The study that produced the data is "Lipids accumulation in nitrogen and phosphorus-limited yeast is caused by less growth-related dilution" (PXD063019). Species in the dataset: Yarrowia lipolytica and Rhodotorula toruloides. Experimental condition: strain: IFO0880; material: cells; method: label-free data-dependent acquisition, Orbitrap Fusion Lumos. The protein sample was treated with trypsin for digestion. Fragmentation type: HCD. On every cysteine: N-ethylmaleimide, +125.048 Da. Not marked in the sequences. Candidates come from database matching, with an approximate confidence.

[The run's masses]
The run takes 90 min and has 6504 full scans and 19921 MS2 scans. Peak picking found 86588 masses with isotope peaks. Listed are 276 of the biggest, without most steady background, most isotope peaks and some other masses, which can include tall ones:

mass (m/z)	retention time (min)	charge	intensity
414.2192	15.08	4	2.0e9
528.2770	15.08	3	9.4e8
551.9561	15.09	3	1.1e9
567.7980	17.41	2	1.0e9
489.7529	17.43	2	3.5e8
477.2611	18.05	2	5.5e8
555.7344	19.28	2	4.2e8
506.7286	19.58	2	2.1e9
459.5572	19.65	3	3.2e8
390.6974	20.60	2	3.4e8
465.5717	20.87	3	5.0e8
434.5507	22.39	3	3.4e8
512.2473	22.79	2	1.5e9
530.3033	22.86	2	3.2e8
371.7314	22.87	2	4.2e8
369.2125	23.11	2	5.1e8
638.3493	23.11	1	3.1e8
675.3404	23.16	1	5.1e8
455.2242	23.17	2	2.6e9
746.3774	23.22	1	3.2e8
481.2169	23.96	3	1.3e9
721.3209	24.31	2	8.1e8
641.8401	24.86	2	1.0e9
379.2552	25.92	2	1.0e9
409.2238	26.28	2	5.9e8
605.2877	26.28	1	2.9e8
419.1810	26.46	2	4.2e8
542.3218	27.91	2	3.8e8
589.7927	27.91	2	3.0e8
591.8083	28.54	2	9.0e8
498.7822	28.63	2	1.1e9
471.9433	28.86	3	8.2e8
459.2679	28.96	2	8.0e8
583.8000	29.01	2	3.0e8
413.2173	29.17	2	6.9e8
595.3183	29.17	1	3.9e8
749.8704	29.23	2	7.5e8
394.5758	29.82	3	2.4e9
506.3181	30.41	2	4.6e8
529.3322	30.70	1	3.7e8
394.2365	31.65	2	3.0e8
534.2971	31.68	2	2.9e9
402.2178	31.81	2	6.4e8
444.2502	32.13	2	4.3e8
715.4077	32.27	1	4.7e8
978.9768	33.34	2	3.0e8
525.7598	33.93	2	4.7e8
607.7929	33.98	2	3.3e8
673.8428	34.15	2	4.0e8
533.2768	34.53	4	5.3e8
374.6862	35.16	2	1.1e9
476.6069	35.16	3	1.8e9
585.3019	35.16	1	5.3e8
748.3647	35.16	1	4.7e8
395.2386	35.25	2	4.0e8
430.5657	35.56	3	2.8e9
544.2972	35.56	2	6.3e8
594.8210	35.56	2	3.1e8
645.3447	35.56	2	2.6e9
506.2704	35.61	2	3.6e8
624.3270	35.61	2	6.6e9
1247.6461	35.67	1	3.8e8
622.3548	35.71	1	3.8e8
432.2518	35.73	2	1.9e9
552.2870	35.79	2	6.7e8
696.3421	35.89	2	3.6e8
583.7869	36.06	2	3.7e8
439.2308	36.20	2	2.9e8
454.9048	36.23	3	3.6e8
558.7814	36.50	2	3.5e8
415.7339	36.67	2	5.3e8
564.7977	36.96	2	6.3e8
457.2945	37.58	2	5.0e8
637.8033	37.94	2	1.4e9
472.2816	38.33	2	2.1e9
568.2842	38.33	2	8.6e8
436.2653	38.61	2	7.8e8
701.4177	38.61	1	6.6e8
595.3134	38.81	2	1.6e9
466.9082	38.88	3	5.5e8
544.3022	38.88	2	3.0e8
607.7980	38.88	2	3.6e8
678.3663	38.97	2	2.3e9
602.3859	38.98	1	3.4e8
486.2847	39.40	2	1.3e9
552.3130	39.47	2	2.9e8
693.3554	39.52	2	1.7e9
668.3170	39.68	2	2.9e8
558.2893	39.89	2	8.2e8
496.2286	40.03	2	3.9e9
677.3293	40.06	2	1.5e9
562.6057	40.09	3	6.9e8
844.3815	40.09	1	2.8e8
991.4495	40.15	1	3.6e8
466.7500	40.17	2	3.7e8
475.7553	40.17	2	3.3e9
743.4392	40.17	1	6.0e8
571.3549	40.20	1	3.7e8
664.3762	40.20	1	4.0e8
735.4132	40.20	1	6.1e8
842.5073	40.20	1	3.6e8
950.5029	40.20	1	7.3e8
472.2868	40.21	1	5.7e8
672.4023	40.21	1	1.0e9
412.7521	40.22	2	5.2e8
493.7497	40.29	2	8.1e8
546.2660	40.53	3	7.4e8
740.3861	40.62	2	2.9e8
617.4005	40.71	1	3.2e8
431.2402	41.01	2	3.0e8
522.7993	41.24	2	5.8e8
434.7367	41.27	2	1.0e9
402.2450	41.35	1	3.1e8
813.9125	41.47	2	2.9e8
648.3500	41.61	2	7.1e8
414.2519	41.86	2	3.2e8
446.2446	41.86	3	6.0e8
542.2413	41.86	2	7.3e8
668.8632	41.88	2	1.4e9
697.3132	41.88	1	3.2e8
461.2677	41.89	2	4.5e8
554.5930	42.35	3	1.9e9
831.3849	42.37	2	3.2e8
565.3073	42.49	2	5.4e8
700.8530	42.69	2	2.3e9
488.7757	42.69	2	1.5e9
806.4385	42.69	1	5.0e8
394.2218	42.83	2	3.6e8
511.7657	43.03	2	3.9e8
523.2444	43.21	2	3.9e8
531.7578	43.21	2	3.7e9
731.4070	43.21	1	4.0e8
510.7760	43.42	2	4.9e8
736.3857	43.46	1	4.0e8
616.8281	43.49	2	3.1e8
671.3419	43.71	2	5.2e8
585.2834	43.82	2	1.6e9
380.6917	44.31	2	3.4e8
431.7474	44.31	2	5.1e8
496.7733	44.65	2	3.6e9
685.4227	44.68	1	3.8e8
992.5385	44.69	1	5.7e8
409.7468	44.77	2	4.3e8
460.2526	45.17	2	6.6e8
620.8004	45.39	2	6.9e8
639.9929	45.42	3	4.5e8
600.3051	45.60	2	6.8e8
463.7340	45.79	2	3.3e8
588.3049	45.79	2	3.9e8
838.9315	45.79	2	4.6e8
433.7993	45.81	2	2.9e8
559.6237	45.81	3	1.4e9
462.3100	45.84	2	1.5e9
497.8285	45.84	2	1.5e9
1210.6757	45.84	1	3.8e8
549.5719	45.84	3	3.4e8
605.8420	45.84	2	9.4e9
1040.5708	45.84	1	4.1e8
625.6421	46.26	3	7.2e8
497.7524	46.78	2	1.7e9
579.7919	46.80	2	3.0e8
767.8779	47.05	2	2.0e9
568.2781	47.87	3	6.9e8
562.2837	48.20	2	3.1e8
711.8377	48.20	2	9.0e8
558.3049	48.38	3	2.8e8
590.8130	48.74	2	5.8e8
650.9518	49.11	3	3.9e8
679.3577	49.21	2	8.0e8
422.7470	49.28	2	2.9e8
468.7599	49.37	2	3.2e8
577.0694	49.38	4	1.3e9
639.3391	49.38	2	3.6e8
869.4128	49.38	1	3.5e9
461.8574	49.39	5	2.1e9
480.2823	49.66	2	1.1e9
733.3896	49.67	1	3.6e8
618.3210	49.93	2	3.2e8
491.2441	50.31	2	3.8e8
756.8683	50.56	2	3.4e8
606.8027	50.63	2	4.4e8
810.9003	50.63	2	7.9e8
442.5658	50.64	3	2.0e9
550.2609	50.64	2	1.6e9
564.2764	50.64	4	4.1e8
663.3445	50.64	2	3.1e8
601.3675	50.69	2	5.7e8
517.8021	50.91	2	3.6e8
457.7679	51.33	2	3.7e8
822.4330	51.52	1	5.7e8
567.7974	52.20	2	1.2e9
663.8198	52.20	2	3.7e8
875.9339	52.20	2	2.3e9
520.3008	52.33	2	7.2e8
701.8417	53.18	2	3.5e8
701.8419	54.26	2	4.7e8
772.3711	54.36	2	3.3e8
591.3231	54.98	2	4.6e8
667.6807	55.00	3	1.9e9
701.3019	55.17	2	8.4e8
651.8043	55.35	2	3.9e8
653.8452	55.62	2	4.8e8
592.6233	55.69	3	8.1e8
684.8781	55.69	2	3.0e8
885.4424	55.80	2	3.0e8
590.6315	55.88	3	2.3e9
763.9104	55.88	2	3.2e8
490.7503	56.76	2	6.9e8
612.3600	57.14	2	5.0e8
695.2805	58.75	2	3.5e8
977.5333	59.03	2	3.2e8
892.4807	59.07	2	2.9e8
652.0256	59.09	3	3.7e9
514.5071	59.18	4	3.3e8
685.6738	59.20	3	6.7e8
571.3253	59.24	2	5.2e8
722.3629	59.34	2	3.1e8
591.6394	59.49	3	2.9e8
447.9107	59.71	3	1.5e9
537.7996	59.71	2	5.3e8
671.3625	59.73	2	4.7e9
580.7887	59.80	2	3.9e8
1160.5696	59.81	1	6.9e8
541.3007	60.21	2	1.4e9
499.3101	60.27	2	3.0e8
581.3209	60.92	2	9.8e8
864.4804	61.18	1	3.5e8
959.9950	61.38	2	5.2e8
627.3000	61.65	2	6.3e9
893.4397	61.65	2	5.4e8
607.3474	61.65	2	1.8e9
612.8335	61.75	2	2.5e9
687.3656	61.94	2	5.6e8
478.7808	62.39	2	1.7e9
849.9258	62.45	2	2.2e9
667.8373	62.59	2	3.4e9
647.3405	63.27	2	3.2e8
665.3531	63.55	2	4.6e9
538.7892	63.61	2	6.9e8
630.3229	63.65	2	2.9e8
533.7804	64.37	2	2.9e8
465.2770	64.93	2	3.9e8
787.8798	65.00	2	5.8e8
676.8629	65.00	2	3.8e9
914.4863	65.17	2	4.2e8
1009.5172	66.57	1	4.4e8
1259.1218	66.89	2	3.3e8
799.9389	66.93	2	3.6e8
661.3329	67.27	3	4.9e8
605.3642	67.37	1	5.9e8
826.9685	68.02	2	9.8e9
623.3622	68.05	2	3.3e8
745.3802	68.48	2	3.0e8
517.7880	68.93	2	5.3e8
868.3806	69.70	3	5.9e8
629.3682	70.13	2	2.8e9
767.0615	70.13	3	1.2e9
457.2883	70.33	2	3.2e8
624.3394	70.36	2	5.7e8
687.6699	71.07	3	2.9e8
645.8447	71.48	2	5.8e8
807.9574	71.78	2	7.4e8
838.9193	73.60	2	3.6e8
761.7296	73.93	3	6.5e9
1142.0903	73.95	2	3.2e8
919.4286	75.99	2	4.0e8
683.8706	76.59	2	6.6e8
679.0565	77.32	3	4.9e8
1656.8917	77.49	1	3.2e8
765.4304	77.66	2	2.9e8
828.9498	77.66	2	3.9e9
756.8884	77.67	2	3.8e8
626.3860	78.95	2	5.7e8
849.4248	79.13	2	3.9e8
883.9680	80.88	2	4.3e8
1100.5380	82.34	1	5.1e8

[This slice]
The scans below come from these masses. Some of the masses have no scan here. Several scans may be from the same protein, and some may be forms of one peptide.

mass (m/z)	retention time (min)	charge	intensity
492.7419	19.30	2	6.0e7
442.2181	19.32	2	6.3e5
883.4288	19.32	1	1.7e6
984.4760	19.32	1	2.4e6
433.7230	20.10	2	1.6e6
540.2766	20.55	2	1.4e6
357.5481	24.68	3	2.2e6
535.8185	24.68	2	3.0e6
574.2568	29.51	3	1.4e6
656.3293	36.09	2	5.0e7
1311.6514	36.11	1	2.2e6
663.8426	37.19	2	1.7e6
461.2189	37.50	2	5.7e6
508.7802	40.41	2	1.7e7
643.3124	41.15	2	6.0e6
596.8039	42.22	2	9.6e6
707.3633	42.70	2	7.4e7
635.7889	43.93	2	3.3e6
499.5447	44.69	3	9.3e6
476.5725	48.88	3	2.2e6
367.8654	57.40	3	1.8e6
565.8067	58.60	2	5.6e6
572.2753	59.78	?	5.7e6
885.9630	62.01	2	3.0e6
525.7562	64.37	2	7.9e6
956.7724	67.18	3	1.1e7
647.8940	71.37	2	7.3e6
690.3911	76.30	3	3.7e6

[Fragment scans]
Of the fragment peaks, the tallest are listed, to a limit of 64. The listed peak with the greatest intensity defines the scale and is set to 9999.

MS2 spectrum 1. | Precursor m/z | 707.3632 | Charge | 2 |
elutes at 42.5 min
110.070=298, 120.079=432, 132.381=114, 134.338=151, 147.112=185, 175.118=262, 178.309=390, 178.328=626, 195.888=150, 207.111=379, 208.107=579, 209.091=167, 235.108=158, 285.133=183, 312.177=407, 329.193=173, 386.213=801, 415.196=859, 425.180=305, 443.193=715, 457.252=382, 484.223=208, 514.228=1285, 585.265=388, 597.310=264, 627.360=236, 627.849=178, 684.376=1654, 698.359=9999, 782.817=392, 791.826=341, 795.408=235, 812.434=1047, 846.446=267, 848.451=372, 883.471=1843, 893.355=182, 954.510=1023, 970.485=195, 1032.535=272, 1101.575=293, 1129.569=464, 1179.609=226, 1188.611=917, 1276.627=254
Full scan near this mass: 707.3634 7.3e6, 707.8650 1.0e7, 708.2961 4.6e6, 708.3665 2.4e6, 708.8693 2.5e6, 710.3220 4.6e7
What it could be:
#1 QPSFAAQGGLAGPGR, probability 0.99
Source protein: GDP-mannose transporter (FGENESH: predicted gene_2.558, A0A0K3C9F4)
Fragment annotation: 175.12 is y1, 329.19 is y3, 386.21 is y4, 457.25 is y5, 627.36 is y7, 684.38 is y8, 812.43 is y9, 883.47 is y10, 954.51 is y11, 1101.58 is y12, 1188.61 is y13, 795.41 is y9-NH3, 208.11 is b2-H2O, 209.09 is b2-NH3, 443.19 is b4-NH3, 514.23 is b5-NH3, 585.27 is b6-NH3, 698.36 is prec-H2O 2+, 207.11 is SF-CO internal, 235.11 is SF internal, 120.08 is immonium F

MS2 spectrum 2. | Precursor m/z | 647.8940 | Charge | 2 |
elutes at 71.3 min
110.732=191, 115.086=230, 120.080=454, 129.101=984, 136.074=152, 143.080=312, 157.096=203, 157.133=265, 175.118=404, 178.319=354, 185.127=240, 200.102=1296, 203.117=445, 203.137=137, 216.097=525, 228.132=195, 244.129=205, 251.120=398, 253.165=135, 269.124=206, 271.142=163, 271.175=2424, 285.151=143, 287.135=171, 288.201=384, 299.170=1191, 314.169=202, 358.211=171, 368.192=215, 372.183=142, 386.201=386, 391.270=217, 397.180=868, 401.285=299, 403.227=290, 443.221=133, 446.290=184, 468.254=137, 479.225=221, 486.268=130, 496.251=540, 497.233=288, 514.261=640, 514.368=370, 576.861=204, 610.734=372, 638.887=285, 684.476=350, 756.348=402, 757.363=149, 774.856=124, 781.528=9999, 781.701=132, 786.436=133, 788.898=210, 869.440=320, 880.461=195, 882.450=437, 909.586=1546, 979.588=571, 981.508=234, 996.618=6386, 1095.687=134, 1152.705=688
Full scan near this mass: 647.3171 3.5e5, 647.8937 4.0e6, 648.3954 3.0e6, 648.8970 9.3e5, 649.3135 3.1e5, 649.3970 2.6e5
What it could be:
#1 AAGVSQPGLLLLR, probability 0.99
Source protein: Uncharacterized protein (AAT19DRAFT_10948, A0A2S9ZYJ2)
Fragment annotation: 175.12 is y1, 288.20 is y2, 401.29 is y3, 514.37 is y4, 684.48 is y6, 781.53 is y7, 391.27 is y7 2+, 909.59 is y8, 996.62 is y9, 1095.69 is y10, 1152.71 is y11, 576.86 is y11 2+, 143.08 is b2, 200.10 is b3, 299.17 is b4, 386.20 is b5, 514.26 is b6, 271.18 is y2-NH3, 979.59 is y9-NH3, 368.19 is b5-H2O, 496.25 is b6-H2O, 497.23 is b6-NH3, 115.09 is a2, 486.27 is a6, 638.89 is prec-H2O 2+, 129.10 is GV-CO internal, 157.10 is GV internal, 216.10 is SQ internal, 228.13 is AGV internal, 244.13 is GVS internal

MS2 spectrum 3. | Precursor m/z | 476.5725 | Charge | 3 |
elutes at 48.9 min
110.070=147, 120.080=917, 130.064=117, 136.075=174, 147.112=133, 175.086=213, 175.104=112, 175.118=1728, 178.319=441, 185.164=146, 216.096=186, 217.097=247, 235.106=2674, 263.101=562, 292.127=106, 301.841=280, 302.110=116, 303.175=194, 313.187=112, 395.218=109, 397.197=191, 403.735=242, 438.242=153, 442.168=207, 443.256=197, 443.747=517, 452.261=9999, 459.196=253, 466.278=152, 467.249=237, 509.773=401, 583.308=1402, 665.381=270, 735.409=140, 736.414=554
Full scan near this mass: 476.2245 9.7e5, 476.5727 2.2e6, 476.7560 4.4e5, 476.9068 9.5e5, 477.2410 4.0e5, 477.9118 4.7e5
What it could be:
#1 DFFDPPSRPPPR, probability 0.95
Source protein: BY PROTMAP: gi|647401307|emb|CDR47456.1| RHTO0S14e03884g1_1 [Rhodosporidium toruloides] (FGENESH: predicted gene_2.658, A0A0K3C9T0)
Fragment annotation: 175.12 is y1, 466.28 is y4, 403.74 is y7 2+, 452.26 is y8 2+, 509.77 is y9 2+, 583.31 is y10 2+, 263.10 is b2, 303.18 is y5-NH3 2+, 395.22 is y7-NH3 2+, 443.26 is y8-H2O 2+, 443.75 is y8-NH3 2+, 235.11 is a2, 438.24 is PPSR internal, 120.08 is immonium F

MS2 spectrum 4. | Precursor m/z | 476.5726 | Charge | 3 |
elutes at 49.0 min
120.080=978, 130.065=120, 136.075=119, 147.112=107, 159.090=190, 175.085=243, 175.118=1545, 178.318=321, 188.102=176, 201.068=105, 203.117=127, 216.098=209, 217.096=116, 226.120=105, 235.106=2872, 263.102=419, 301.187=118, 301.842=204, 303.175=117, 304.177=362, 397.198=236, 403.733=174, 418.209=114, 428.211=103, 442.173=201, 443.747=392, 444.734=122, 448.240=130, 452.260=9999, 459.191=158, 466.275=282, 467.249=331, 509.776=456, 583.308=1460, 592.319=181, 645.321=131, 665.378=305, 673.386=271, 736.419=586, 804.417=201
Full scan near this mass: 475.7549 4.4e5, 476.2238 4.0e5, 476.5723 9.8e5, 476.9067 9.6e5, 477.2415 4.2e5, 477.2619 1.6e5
The same precursor as scan 3 and at about the same time. Recurring here: that scan's b2, y1, y4, y7 2+, y8 2+, y9 2+ and y10 2+.
What it could be:
#1 DFFDPPSRPPPR, probability 0.95
Source protein: BY PROTMAP: gi|647401307|emb|CDR47456.1| RHTO0S14e03884g1_1 [Rhodosporidium toruloides] (FGENESH: predicted gene_2.658, A0A0K3C9T0)
Fragment annotation: 175.12 is y1, 466.28 is y4, 403.73 is y7 2+, 452.26 is y8 2+, 509.78 is y9 2+, 583.31 is y10 2+, 263.10 is b2, 303.18 is y5-NH3 2+, 443.75 is y8-NH3 2+, 235.11 is a2, 120.08 is immonium F

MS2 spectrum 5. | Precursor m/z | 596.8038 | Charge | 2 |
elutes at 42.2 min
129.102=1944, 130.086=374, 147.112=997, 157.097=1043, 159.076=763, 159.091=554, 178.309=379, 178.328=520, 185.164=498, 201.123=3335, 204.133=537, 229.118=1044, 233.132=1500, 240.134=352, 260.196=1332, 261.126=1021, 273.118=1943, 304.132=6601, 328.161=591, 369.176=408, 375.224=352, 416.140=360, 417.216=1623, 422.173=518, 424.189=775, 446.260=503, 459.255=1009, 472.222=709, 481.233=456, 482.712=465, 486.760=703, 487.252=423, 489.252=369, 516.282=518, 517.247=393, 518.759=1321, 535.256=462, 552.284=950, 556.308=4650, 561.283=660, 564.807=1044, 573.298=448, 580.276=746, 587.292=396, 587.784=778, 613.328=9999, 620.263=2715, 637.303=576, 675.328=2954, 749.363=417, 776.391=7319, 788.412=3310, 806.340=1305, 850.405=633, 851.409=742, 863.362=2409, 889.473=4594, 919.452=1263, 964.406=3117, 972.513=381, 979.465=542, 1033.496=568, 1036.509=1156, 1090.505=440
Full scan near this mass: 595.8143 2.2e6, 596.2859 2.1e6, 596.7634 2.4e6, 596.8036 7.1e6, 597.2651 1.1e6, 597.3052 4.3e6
What it could be:
#1 GVM(+15.99)LYGPPGTGK, probability 0.99
Source protein: 26S proteasome regulatory subunit 7 homolog (Rt10032_c08g3519, A0A511KGM9)
Fragment annotation: 147.11 is y1, 204.13 is y2, 459.26 is y5, 556.31 is y6, 613.33 is y7, 776.39 is y8, 889.47 is y9, 1036.51 is y10, 518.76 is y10 2+, 157.10 is b2, 304.13 is b3, 417.22 is b4, 580.28 is b5, 637.30 is b6, 130.09 is y1-NH3, 972.51 is y10-CH4SO, 486.76 is y10-CH4SO 2+, 240.13 is b3-CH4SO, 516.28 is b5-CH4SO, 573.30 is b6-CH4SO, 129.10 is a2, 552.28 is a5, 564.81 is prec-CH4SO 2+, 159.08 is GT internal, 233.13 is M(+15.99)L-CO internal, 261.13 is M(+15.99)L internal, 424.19 is M(+15.99)LY internal
Probable second peptide in the scan: DITGWSENDR (2+, m/z 596.76): 229.12 is b2, 620.26 is y5, 806.34 is y6, 863.36 is y7, 964.41 is y8

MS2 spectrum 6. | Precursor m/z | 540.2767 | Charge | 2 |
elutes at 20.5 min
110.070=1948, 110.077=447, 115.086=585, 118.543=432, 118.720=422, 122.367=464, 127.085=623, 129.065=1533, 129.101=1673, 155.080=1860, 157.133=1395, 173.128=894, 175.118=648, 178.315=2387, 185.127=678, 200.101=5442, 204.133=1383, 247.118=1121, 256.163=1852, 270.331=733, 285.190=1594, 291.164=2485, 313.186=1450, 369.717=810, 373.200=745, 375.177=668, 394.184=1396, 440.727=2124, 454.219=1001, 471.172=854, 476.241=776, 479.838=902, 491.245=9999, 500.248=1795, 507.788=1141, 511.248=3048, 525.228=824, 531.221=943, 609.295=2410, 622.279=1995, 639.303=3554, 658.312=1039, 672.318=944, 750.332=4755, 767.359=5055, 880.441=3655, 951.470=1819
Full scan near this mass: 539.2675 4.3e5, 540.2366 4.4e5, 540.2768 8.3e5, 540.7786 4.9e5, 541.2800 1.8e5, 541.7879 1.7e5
What it could be: no reliable match

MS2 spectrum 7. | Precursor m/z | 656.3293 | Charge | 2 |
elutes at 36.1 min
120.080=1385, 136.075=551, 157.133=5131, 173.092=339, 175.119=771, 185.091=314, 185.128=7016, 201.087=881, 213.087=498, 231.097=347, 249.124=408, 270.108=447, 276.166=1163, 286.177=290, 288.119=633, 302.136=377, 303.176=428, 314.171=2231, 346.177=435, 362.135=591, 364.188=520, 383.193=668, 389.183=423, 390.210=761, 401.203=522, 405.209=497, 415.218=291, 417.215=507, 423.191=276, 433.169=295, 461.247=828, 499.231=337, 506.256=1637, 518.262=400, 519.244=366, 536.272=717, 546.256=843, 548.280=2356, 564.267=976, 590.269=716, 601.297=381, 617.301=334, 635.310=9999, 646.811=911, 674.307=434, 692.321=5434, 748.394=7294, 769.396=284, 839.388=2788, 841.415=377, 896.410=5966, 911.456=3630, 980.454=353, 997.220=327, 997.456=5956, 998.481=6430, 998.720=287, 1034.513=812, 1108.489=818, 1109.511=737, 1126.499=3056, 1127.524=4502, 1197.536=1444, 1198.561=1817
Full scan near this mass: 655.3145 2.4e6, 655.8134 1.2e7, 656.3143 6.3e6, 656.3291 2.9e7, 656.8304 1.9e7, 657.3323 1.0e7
What it could be:
#1 LAESYISSASQR, probability 0.99
Source protein: histone deacetylase (AAT19DRAFT_16078, A0A2T0A5N9)
Fragment annotation: 175.12 is y1, 303.18 is y2, 390.21 is y3, 461.25 is y4, 548.28 is y5, 635.31 is y6, 748.39 is y7, 911.46 is y8, 998.48 is y9, 1127.52 is y10, 1198.56 is y11, 185.13 is b2, 314.17 is b3, 401.20 is b4, 564.27 is b5, 617.30 is y6-H2O, 1109.51 is y10-H2O, 383.19 is b4-H2O, 546.26 is b5-H2O, 157.13 is a2, 286.18 is a3, 536.27 is a5, 173.09 is AE-CO internal, 201.09 is AE internal, 270.11 is AES-H2O internal, 288.12 is AES internal, 346.18 is SYI-H2O internal, 364.19 is SYI internal, 136.08 is immonium Y
Probable second peptide in the scan: LAETGFGETETR (2+, m/z 655.81): 276.17 is y2, 405.21 is y3, 415.22 is b4, 506.26 is y4, 692.32 is y6, 839.39 is y7, 896.41 is y8, 997.46 is y9, 1126.50 is y10, 1197.54 is y11

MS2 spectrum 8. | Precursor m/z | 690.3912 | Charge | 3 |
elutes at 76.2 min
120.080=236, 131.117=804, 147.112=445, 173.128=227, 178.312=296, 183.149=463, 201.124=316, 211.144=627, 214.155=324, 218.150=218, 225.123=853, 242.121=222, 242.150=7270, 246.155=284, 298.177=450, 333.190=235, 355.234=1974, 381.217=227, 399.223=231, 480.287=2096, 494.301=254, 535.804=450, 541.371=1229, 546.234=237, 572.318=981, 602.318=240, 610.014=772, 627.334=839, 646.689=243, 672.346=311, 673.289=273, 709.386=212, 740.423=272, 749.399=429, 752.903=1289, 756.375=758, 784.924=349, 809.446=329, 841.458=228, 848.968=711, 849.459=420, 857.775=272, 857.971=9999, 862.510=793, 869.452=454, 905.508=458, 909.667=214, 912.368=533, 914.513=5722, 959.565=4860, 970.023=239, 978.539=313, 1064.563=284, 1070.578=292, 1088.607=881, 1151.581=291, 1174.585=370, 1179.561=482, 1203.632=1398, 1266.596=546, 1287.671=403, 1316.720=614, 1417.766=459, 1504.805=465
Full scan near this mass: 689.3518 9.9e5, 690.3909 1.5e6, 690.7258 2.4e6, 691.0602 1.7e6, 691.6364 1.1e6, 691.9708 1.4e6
What it could be:
#1 IQLPLSTLDEPPSHPLLAK, probability 0.99
Source protein: Arylamine N-acetyltransferase 1 (FGENESH: predicted gene_7.465, A0A0K3CES0)
Fragment annotation: 147.11 is y1, 218.15 is y2, 541.37 is y5, 862.51 is y8, 959.57 is y9, 480.29 is y9 2+, 1088.61 is y10, 1203.63 is y11, 602.32 is y11 2+, 1316.72 is y12, 1417.77 is y13, 709.39 is y13 2+, 1504.81 is y14, 752.90 is y14 2+, 809.45 is y15 2+, 857.97 is y16 2+, 572.32 is y16 3+, 914.51 is y17 2+, 610.01 is y17 3+, 978.54 is y18 2+, 242.15 is b2, 355.23 is b3, 201.12 is y2-NH3, 535.80 is y10-H2O 2+, 848.97 is y16-H2O 2+, 849.46 is y16-NH3 2+, 905.51 is y17-H2O 2+, 970.02 is y18-NH3 2+, 225.12 is b2-NH3, 1287.67 is b12-NH3, 214.16 is a2, 183.15 is LP-CO internal, 211.14 is LP internal, 298.18 is PLS internal, 399.22 is PLST internal, 627.33 is PLSTLD internal

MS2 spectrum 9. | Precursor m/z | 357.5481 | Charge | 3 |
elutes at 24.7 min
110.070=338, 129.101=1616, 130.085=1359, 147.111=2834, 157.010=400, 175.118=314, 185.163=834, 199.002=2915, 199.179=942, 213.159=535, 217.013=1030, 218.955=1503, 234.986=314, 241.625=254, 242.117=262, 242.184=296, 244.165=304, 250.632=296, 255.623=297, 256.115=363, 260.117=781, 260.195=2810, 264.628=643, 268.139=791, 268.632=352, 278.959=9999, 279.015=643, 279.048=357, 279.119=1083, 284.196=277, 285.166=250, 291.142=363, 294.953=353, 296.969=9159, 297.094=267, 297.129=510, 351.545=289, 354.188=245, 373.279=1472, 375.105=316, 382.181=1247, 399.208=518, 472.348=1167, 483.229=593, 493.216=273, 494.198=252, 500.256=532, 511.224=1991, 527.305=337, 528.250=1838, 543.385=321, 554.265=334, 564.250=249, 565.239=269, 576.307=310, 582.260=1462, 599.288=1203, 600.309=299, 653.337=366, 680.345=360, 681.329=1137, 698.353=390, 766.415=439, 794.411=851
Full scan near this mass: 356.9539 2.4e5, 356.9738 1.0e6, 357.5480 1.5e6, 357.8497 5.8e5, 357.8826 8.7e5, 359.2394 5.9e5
What it could be:
#1 QRNEAVIIK, probability 0.99
Source protein: RHTO0S08e05028g1_1 (RHTO0S_08e05028g, A0A061B1D6)
Fragment annotation: 147.11 is y1, 260.20 is y2, 373.28 is y3, 472.35 is y4, 543.39 is y5, 285.17 is b2, 399.21 is b3, 528.25 is b4, 264.63 is b4 2+, 599.29 is b5, 698.35 is b6, 129.10 is y1-H2O, 130.09 is y1-NH3, 242.18 is y2-H2O, 268.14 is b2-NH3, 382.18 is b3-NH3, 511.22 is b4-NH3, 255.62 is b4-H2O 2+, 256.12 is b4-NH3 2+, 582.26 is b5-NH3, 291.14 is b5-H2O 2+, 680.35 is b6-H2O, 681.33 is b6-NH3, 794.41 is b7-NH3, 500.26 is a4, 351.55 is prec-H2O 3+, 284.20 is AVI internal

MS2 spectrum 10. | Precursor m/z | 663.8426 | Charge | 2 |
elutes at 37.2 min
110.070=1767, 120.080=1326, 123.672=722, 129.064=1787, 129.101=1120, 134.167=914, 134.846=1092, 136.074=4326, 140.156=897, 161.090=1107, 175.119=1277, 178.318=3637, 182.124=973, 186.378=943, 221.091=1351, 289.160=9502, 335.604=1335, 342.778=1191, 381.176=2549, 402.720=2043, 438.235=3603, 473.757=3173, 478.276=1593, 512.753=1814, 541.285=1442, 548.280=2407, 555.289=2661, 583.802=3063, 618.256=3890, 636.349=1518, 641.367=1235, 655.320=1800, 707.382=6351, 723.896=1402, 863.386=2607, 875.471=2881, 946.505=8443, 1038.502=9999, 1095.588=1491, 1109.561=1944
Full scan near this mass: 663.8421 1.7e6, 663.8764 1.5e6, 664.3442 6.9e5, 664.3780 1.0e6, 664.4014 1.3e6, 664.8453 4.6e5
What it could be:
#1 LAHGVSAAPAAYGAA, probability 0.99
Source protein: BY PROTMAP: gi|647402411|emb|CDR48665.1| RHTO0S19e01970g1_1 [Rhodosporidium toruloides] (FGENESH: predicted gene_13.231, A0A0K3CQ03)
Fragment annotation: 161.09 is y2, 381.18 is y4, 478.28 is b5, 636.35 is b7, 707.38 is b8, 402.72 is b9 2+, 875.47 is b10, 438.24 is b10 2+, 946.51 is b11, 473.76 is b11 2+, 1109.56 is b12, 555.29 is b12 2+, 583.80 is b13 2+, 129.06 is GA internal, 221.09 is YG internal, 110.07 is immonium H, 136.07 is immonium Y

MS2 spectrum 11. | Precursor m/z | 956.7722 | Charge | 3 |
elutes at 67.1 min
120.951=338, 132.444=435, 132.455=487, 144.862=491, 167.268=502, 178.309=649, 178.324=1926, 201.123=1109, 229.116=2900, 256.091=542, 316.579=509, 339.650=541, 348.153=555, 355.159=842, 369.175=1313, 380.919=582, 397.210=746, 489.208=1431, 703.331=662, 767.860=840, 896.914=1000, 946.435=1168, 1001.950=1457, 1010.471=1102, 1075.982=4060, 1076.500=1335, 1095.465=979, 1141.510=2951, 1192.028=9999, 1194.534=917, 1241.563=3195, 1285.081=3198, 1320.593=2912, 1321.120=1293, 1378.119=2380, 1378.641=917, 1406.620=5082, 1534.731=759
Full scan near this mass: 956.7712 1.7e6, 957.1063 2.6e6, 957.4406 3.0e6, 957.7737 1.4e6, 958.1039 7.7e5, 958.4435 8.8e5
What it could be:
#1 IDASVTMMQVEEKPDVTYQDVGGCK, probability 0.99
Source protein: 26S proteasome regulatory subunit 7 homolog (Rt10032_c08g3519, A0A511KGM9)
Fragment annotation: 489.21 is y4, 1095.47 is y9, 1194.53 is y10, 1406.62 is y12, 1534.73 is y13, 767.86 is y13 2+, 896.91 is y15 2+, 946.44 is y16 2+, 1010.47 is y17 2+, 1075.98 is y18 2+, 1141.51 is y19 2+, 1192.03 is y20 2+, 1241.56 is y21 2+, 1285.08 is y22 2+, 1320.59 is y23 2+, 1378.12 is y24 2+, 229.12 is b2, 1076.50 is b10, 1001.95 is y17-NH3 2+, 369.18 is b4-H2O, 201.12 is a2

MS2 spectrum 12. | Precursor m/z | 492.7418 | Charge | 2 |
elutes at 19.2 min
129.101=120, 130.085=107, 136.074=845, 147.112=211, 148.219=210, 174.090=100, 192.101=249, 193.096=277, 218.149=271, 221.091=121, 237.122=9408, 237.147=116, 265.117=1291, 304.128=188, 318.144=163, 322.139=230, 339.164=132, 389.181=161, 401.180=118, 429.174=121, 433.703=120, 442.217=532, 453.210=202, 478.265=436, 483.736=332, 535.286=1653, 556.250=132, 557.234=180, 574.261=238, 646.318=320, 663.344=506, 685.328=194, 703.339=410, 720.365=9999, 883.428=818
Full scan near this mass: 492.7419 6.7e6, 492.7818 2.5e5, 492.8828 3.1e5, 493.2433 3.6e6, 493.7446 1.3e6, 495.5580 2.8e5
What it could be:
#1 TYGQGPYAK, probability 0.99
Source protein: 26S proteasome regulatory subunit 7 homolog (Rt10032_c08g3519, A0A511KGM9)
Fragment annotation: 147.11 is y1, 218.15 is y2, 478.27 is y4, 535.29 is y5, 663.34 is y6, 720.37 is y7, 883.43 is y8, 442.22 is y8 2+, 265.12 is b2, 322.14 is b3, 129.10 is y1-H2O, 130.09 is y1-NH3, 646.32 is y6-NH3, 703.34 is y7-NH3, 433.70 is y8-NH3 2+, 304.13 is b3-H2O, 237.12 is a2, 483.74 is prec-H2O 2+, 193.10 is YG-CO internal, 221.09 is YG internal, 318.14 is GPY internal, 389.18 is GPYA internal, 136.07 is immonium Y

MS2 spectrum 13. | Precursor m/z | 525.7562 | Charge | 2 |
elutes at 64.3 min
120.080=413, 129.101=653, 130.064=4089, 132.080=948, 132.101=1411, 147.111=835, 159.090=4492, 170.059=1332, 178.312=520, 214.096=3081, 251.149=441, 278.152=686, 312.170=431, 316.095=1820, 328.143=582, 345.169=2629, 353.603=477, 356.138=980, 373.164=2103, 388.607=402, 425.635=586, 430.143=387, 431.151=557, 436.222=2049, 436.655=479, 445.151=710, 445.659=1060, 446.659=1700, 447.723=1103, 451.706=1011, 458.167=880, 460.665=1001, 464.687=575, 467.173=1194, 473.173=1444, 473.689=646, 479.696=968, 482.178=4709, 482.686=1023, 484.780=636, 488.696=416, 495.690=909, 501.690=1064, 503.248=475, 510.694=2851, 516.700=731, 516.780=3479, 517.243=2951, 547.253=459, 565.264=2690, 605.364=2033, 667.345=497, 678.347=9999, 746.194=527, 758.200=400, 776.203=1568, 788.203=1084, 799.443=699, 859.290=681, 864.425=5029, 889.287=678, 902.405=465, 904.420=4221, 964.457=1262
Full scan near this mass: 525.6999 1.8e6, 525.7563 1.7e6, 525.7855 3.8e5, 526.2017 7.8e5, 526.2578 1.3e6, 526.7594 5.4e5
What it could be:
#1 WWIEGTMK, probability 0.99
Source protein: Ribosomal RNA-processing protein 40 (FGENESH: predicted gene_2.30, A0A0K3C933)
Fragment annotation: 147.11 is y1, 278.15 is y2, 436.22 is y4, 565.26 is y5, 678.35 is y6, 864.43 is y7, 373.16 is b2, 129.10 is y1-H2O, 547.25 is y5-H2O, 345.17 is a2, 517.24 is prec-NH3 2+, 159.09 is immonium W

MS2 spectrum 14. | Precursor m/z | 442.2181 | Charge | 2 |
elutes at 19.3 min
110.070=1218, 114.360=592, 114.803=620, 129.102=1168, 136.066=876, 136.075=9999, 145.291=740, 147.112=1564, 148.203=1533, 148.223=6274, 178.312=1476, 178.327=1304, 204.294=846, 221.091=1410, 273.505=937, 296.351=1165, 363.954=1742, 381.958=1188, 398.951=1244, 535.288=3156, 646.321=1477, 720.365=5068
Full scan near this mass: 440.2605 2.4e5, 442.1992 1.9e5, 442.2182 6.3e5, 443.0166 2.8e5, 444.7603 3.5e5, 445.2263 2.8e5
Compared with scan 12, the neutral mass is about 101.05 Da lighter. The two peak together, so the shorter may have broken off the longer in the ion source. Shared peaks include that scan's y1, y5 and y7. Moved by the same mass: scan 12's b3 to 221.09 (b2 here).
What it could be:
#1 YGQGPYAK, probability 0.98
Source protein: 26S proteasome regulatory subunit 7 homolog (Rt10032_c08g3519, A0A511KGM9)
Fragment annotation: 147.11 is y1, 535.29 is y5, 720.37 is y7, 221.09 is b2, 129.10 is y1-H2O, 646.32 is y6-NH3, 136.08 is immonium Y

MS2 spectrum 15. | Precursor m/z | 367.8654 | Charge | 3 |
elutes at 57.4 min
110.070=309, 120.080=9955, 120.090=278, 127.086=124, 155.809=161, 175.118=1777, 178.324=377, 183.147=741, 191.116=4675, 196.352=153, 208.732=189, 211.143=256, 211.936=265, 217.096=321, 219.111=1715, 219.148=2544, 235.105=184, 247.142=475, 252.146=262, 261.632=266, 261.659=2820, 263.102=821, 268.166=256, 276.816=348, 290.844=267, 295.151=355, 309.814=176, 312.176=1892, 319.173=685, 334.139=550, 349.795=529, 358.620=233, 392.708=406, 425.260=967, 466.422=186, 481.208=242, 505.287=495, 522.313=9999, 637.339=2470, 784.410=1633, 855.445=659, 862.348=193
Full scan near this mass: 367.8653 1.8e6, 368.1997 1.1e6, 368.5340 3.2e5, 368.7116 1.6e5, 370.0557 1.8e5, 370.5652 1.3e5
What it could be:
#1 VFAFDPIHR, probability 0.99
Source protein: Proteophosphoglycan ppg4 (AAT19DRAFT_14366, A0A2T0ABF4)
Fragment annotation: 175.12 is y1, 312.18 is y2, 425.26 is y3, 522.31 is y4, 261.66 is y4 2+, 637.34 is y5, 319.17 is y5 2+, 784.41 is y6, 392.71 is y6 2+, 855.45 is y7, 247.14 is b2, 295.15 is y2-NH3, 505.29 is y4-NH3, 219.15 is a2, 183.15 is PI-CO internal, 191.12 is FA-CO internal, 211.14 is PI internal, 219.11 is FA internal, 235.11 is FD-CO internal, 263.10 is FD internal, 334.14 is AFD internal, 481.21 is FAFD internal, 110.07 is immonium H, 120.08 is immonium F

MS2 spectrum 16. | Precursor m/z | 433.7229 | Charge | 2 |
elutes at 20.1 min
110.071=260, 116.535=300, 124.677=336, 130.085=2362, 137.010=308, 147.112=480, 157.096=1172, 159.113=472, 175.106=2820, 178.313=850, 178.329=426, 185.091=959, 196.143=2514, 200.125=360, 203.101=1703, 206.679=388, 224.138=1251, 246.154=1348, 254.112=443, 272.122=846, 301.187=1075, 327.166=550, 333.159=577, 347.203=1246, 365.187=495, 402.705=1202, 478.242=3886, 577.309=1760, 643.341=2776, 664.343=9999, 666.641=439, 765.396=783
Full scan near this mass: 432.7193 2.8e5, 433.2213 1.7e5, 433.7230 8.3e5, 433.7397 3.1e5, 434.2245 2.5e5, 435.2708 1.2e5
What it could be:
#1 TTSVMTAR, probability 0.99
Source protein: BY PROTMAP: gi|472588711|gb|EMS26183.1| zinc finger, RING-type protein [Rhodosporidium toruloides NP11] gi|647396501|emb|CDR38769.1| RHTO0S03e13036g1_1 [Rhodosporidium toruloides] (FGENESH: predicted gene_17.8, A0A0K3CNW0)
Fragment annotation: 246.15 is y2, 347.20 is y3, 478.24 is y4, 577.31 is y5, 664.34 is y6, 765.40 is y7, 203.10 is b2, 185.09 is b2-H2O, 272.12 is b3-H2O, 175.11 is a2

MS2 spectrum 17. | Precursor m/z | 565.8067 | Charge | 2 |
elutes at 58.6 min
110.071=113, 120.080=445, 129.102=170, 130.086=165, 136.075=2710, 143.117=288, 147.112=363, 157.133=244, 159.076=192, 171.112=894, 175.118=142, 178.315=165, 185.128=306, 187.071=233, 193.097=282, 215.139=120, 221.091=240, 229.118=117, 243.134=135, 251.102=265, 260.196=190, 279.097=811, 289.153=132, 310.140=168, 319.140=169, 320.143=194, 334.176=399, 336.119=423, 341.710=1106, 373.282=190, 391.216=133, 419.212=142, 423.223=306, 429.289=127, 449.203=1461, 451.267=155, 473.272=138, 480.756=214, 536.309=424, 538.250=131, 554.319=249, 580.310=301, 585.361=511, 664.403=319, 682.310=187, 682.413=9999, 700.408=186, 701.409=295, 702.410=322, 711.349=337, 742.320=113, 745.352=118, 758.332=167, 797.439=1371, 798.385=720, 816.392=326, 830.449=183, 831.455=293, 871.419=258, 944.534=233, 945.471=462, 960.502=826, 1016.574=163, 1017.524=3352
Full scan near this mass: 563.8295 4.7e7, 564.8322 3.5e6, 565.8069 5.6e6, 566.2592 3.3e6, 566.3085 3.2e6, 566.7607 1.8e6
What it could be:
#1 IGYDPPDIIK, probability 0.99
Source protein: RHTO0S08e05028g1_1 (RHTO0S_08e05028g, A0A061B1D6)
Fragment annotation: 147.11 is y1, 260.20 is y2, 373.28 is y3, 585.36 is y5, 682.41 is y6, 341.71 is y6 2+, 797.44 is y7, 960.50 is y8, 480.76 is y8 2+, 1017.52 is y9, 171.11 is b2, 334.18 is b3, 449.20 is b4, 758.33 is b7, 871.42 is b8, 129.10 is y1-H2O, 130.09 is y1-NH3, 664.40 is y6-H2O, 143.12 is a2, 193.10 is GY-CO internal, 221.09 is GY internal, 229.12 is DI internal, 251.10 is YD-CO internal, 279.10 is YD internal, 310.14 is DPP internal, 336.12 is GYD internal, 423.22 is PPDI internal, 536.31 is PPDII internal, 136.08 is immonium Y
Probable second peptide in the scan: GEFSMEYLR (2+, m/z 566.26): 175.12 is y1, 187.07 is b2, 451.27 is y3, 580.31 is y4, 711.35 is y5, 798.39 is y6

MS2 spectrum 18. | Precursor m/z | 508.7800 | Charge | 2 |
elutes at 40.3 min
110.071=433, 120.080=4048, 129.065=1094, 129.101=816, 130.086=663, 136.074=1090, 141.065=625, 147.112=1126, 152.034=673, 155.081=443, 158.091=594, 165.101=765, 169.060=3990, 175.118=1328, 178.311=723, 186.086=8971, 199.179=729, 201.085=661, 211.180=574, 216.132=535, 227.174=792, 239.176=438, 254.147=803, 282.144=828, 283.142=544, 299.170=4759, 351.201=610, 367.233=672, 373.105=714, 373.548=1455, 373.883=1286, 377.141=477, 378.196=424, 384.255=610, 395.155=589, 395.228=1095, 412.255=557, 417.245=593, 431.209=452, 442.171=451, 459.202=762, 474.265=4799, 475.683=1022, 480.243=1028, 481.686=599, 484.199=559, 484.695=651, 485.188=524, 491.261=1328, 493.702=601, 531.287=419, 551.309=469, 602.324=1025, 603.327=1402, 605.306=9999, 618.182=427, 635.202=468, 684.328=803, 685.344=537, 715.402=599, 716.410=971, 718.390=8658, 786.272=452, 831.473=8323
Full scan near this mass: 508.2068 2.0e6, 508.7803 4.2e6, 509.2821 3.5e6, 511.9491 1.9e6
What it could be:
#1 GQLLMGGNVK, probability 0.99
Source protein: RHTO0S08e05028g1_1 (RHTO0S_08e05028g, A0A061B1D6)
Fragment annotation: 147.11 is y1, 417.25 is y4, 474.27 is y5, 605.31 is y6, 718.39 is y7, 831.47 is y8, 186.09 is b2, 299.17 is b3, 412.26 is b4, 129.10 is y1-H2O, 130.09 is y1-NH3, 169.06 is b2-NH3, 282.14 is b3-NH3, 395.23 is b4-NH3, 158.09 is a2, 199.18 is LL-CO internal, 227.17 is LL internal

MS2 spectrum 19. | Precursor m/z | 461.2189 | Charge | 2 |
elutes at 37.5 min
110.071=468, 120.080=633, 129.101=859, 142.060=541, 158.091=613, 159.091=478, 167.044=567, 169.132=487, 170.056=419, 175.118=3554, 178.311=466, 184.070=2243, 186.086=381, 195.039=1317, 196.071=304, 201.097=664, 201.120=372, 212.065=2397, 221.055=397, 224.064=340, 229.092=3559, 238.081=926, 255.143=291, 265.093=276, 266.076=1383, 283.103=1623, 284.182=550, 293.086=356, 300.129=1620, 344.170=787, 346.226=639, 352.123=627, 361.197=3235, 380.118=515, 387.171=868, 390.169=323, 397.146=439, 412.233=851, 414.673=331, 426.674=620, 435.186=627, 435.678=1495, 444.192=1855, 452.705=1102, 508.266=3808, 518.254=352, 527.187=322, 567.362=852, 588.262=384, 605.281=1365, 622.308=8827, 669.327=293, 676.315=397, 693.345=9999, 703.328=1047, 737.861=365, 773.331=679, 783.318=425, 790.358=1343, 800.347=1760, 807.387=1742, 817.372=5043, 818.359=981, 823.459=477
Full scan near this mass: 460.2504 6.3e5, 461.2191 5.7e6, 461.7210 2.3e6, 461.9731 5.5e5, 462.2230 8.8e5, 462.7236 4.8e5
What it could be:
#1 NNANFWR, probability 0.99
Source protein: Uncharacterized protein (AAT19DRAFT_10948, A0A2S9ZYJ2)
Fragment annotation: 175.12 is y1, 361.20 is y2, 508.27 is y3, 622.31 is y4, 693.35 is y5, 807.39 is y6, 229.09 is b2, 300.13 is b3, 158.09 is y1-NH3, 344.17 is y2-NH3, 605.28 is y4-NH3, 676.32 is y5-NH3, 790.36 is y6-NH3, 212.07 is b2-NH3, 283.10 is b3-NH3, 397.15 is b4-NH3, 201.10 is a2, 452.71 is prec-NH3 2+, 186.09 is NA internal, 120.08 is immonium F, 159.09 is immonium W

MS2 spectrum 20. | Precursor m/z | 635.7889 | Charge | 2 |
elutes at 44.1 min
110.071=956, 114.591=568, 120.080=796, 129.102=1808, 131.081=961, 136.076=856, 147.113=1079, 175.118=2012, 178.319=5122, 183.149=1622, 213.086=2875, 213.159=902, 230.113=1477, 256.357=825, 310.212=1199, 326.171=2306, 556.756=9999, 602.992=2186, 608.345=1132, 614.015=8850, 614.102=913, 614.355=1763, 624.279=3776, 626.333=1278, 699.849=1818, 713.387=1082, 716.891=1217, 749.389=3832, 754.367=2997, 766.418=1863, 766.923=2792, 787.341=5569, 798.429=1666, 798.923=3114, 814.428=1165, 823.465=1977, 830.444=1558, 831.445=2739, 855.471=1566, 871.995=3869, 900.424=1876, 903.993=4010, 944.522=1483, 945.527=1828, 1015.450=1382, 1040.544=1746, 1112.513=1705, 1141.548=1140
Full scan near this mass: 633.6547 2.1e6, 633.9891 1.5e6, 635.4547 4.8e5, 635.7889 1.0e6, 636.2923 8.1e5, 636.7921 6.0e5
What it could be:
#1 SAPDLYSSMSGR, probability 0.95
Source protein: BY PROTMAP: gi|472584333|gb|EMS21927.1| Rho guanyl-nucleotide exchange factor [Rhodosporidium toruloides NP11] gi|647395334|emb|CDR36662.1| RHTO0S02e05182g1_1 [Rhodosporidium toruloides] (FGENESH: predicted gene_8.330, A0A0K3CFW5)
Fragment annotation: 175.12 is y1, 624.28 is y6, 787.34 is y7, 900.42 is y8, 1015.45 is y9, 1112.51 is y10, 556.76 is y10 2+, 131.08 is a2, 326.17 is PDL internal, 136.08 is immonium Y

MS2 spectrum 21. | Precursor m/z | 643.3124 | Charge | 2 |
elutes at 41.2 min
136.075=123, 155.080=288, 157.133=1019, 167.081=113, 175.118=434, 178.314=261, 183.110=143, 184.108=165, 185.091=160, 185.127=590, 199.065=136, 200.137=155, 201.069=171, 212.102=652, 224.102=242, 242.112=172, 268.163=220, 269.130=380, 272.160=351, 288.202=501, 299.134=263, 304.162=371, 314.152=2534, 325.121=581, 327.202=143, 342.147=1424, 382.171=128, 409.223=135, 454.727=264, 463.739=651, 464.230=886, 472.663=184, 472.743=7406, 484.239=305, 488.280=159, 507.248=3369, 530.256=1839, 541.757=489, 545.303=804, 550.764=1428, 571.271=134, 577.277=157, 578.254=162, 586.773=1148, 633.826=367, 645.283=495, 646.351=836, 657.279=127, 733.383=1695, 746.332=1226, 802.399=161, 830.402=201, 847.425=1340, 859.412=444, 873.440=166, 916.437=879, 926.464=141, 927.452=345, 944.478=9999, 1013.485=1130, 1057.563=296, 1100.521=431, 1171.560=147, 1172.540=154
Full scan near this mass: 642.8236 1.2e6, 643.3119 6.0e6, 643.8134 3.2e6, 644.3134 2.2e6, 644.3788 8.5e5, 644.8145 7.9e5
What it could be:
#1 LCPNSTGAELR, probability 0.99
Source protein: 26S proteasome regulatory subunit 7 homolog (Rt10032_c08g3519, A0A511KGM9)
Fragment annotation: 175.12 is y1, 288.20 is y2, 488.28 is y4, 545.30 is y5, 646.35 is y6, 733.38 is y7, 847.43 is y8, 944.48 is y9, 472.74 is y9 2+, 1172.54 is y10, 586.77 is y10 2+, 342.15 is b2, 830.40 is y8-NH3, 926.46 is y9-H2O, 927.45 is y9-NH3, 463.74 is y9-H2O 2+, 464.23 is y9-NH3 2+, 578.25 is y10-NH3 2+, 314.15 is a2, 184.11 is PN-CO internal, 212.10 is PN internal, 299.13 is PNS internal
Probable second peptide in the scan: LASPGLTDPEER (2+, m/z 642.82): 185.13 is b2, 272.16 is b3, 304.16 is y2, 530.26 is y4, 645.28 is y5, 746.33 is y6, 859.41 is y7, 916.44 is y8, 1013.49 is y9, 1100.52 is y10, 1171.56 is y11

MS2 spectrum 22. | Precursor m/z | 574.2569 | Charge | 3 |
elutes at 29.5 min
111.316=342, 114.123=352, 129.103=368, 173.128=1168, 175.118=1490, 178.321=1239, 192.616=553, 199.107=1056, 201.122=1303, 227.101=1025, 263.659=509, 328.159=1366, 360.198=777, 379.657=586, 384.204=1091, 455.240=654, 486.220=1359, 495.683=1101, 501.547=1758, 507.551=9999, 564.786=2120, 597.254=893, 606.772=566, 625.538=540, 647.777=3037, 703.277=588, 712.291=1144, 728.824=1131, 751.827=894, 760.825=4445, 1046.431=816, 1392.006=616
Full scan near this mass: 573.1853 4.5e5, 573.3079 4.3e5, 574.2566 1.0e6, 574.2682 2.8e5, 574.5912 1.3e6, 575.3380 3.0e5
What it could be:
#1 VTPETFDEM(+15.99)TGHGQR, probability 0.99
Source protein: histone deacetylase (AAT19DRAFT_16078, A0A2T0A5N9)
Fragment annotation: 175.12 is y1, 360.20 is y3, 1046.43 is y9, 597.25 is y10 2+, 647.78 is y11 2+, 712.29 is y12 2+, 760.83 is y13 2+, 507.55 is y13 3+, 201.12 is b2, 728.82 is y13-CH4SO 2+, 751.83 is y13-H2O 2+, 173.13 is a2

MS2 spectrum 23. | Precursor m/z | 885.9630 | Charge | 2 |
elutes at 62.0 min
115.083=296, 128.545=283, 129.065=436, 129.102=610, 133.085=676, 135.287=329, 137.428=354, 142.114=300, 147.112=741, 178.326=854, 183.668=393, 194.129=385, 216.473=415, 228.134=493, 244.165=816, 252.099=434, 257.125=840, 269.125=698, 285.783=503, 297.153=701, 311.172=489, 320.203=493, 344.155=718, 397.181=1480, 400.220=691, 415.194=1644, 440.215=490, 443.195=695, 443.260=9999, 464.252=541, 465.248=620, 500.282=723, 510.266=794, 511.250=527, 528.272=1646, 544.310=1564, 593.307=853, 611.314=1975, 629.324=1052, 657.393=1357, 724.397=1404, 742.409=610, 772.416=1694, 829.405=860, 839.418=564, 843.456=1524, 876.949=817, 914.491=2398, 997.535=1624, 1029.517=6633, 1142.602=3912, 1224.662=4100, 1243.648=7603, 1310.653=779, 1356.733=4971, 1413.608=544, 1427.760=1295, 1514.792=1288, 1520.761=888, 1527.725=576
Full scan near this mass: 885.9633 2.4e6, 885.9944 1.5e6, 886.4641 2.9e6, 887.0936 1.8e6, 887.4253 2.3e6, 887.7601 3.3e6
What it could be:
#1 GAQSALTIDAADLTPAQK, probability 0.99
Source protein: BY PROTMAP: gi|647401307|emb|CDR47456.1| RHTO0S14e03884g1_1 [Rhodosporidium toruloides] (FGENESH: predicted gene_2.658, A0A0K3C9T0)
Fragment annotation: 147.11 is y1, 443.26 is y4, 544.31 is y5, 657.39 is y6, 772.42 is y7, 843.46 is y8, 914.49 is y9, 1029.52 is y10, 1142.60 is y11, 1243.65 is y12, 1356.73 is y13, 1427.76 is y14, 1514.79 is y15, 129.07 is b2, 257.13 is b3, 344.16 is b4, 415.19 is b5, 528.27 is b6, 629.32 is b7, 742.41 is b8, 129.10 is y1-H2O, 397.18 is b5-H2O, 510.27 is b6-H2O, 511.25 is b6-NH3, 611.31 is b7-H2O, 724.40 is b8-H2O, 839.42 is b9-H2O, 1310.65 is b14-H2O, 500.28 is a6, 876.95 is prec-H2O 2+, 297.15 is PAQ internal, 400.22 is QSAL internal

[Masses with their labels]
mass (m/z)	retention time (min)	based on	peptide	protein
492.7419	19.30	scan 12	TYGQGPYAK	26S proteasome regulatory subunit 7 homolog (A0A511KGM9)
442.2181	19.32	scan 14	YGQGPYAK	26S proteasome regulatory subunit 7 homolog (A0A511KGM9)
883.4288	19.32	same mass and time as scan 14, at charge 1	YGQGPYAK	26S proteasome regulatory subunit 7 homolog (A0A511KGM9)
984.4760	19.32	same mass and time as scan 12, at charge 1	TYGQGPYAK	26S proteasome regulatory subunit 7 homolog (A0A511KGM9)
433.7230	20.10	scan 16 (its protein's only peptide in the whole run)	TTSVMTAR	BY PROTMAP: gi|472588711|gb|EMS26183.1| zinc finger, RING-type protein [Rhodosporidium toruloides NP11] gi|647396501|emb|CDR38769.1| RHTO0S03e13036g1_1 [Rhodosporidium toruloides] (A0A0K3CNW0) (rests on one peptide)
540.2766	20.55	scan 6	unknown	-
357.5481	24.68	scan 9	QRNEAVIIK	RHTO0S08e05028g1_1 (A0A061B1D6)
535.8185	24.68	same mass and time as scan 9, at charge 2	QRNEAVIIK	RHTO0S08e05028g1_1 (A0A061B1D6)
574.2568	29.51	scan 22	VTPETFDEM(+15.99)TGHGQR	histone deacetylase (A0A2T0A5N9)
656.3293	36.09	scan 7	LAESYISSASQR	histone deacetylase (A0A2T0A5N9)
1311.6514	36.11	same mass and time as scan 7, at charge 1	LAESYISSASQR	histone deacetylase (A0A2T0A5N9)
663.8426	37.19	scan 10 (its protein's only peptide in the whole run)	LAHGVSAAPAAYGAA	BY PROTMAP: gi|647402411|emb|CDR48665.1| RHTO0S19e01970g1_1 [Rhodosporidium toruloides] (A0A0K3CQ03) (rests on one peptide)
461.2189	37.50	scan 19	NNANFWR	Uncharacterized protein (A0A2S9ZYJ2)
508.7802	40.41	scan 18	GQLLMGGNVK	RHTO0S08e05028g1_1 (A0A061B1D6)
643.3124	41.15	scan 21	LCPNSTGAELR	26S proteasome regulatory subunit 7 homolog (A0A511KGM9)
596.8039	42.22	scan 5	GVM(+15.99)LYGPPGTGK	26S proteasome regulatory subunit 7 homolog (A0A511KGM9)
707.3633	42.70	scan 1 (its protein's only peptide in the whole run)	QPSFAAQGGLAGPGR	GDP-mannose transporter (A0A0K3C9F4) (rests on one peptide)
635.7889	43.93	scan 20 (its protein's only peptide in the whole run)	SAPDLYSSMSGR	BY PROTMAP: gi|472584333|gb|EMS21927.1| Rho guanyl-nucleotide exchange factor [Rhodosporidium toruloides NP11] gi|647395334|emb|CDR36662.1| RHTO0S02e05182g1_1 [Rhodosporidium toruloides] (A0A0K3CFW5) (rests on one peptide)
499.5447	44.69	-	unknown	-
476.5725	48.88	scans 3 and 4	DFFDPPSRPPPR	BY PROTMAP: gi|647401307|emb|CDR47456.1| RHTO0S14e03884g1_1 [Rhodosporidium toruloides] (A0A0K3C9T0)
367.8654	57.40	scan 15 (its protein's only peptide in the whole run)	VFAFDPIHR	Proteophosphoglycan ppg4 (A0A2T0ABF4) (rests on one peptide)
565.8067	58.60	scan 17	IGYDPPDIIK	RHTO0S08e05028g1_1 (A0A061B1D6)
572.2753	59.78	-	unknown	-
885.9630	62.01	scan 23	GAQSALTIDAADLTPAQK	BY PROTMAP: gi|647401307|emb|CDR47456.1| RHTO0S14e03884g1_1 [Rhodosporidium toruloides] (A0A0K3C9T0)
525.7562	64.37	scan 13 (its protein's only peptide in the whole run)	WWIEGTMK	Ribosomal RNA-processing protein 40 (A0A0K3C933) (rests on one peptide)
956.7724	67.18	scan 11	IDASVTMMQVEEKPDVTYQDVGGCK	26S proteasome regulatory subunit 7 homolog (A0A511KGM9)
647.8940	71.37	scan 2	AAGVSQPGLLLLR	Uncharacterized protein (A0A2S9ZYJ2)
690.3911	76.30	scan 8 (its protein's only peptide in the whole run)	IQLPLSTLDEPPSHPLLAK	Arylamine N-acetyltransferase 1 (A0A0K3CES0) (rests on one peptide)

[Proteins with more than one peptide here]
- Scans 2 and 19: 2 peptides of Uncharacterized protein (AAT19DRAFT_10948, A0A2S9ZYJ2). These scans cover residues 17-29 and 90-96 of its 525 residues.
- Scans 3, 4 and 23: 2 peptides of BY PROTMAP: gi|647401307|emb|CDR47456.1| RHTO0S14e03884g1_1 [Rhodosporidium toruloides] (FGENESH: predicted gene_2.658, A0A0K3C9T0). These scans cover residues 397-408 and 779-796 of its 882 residues.
- Scans 5, 11, 12, 14 and 21: 5 peptides of 26S proteasome regulatory subunit 7 homolog (Rt10032_c08g3519, A0A511KGM9). These scans cover residues 35-43, 173-197, 227-238 and 392-402 of its 449 residues.
- Scans 7 and 22: 2 peptides of histone deacetylase (AAT19DRAFT_16078, A0A2T0A5N9). These scans cover residues 90-104 and 465-476 of its 572 residues.
- Scans 9, 17 and 18: 3 peptides of RHTO0S08e05028g1_1 (RHTO0S_08e05028g, A0A061B1D6). These scans cover residues 126-135, 1131-1139 and 1278-1287 of its 1509 residues.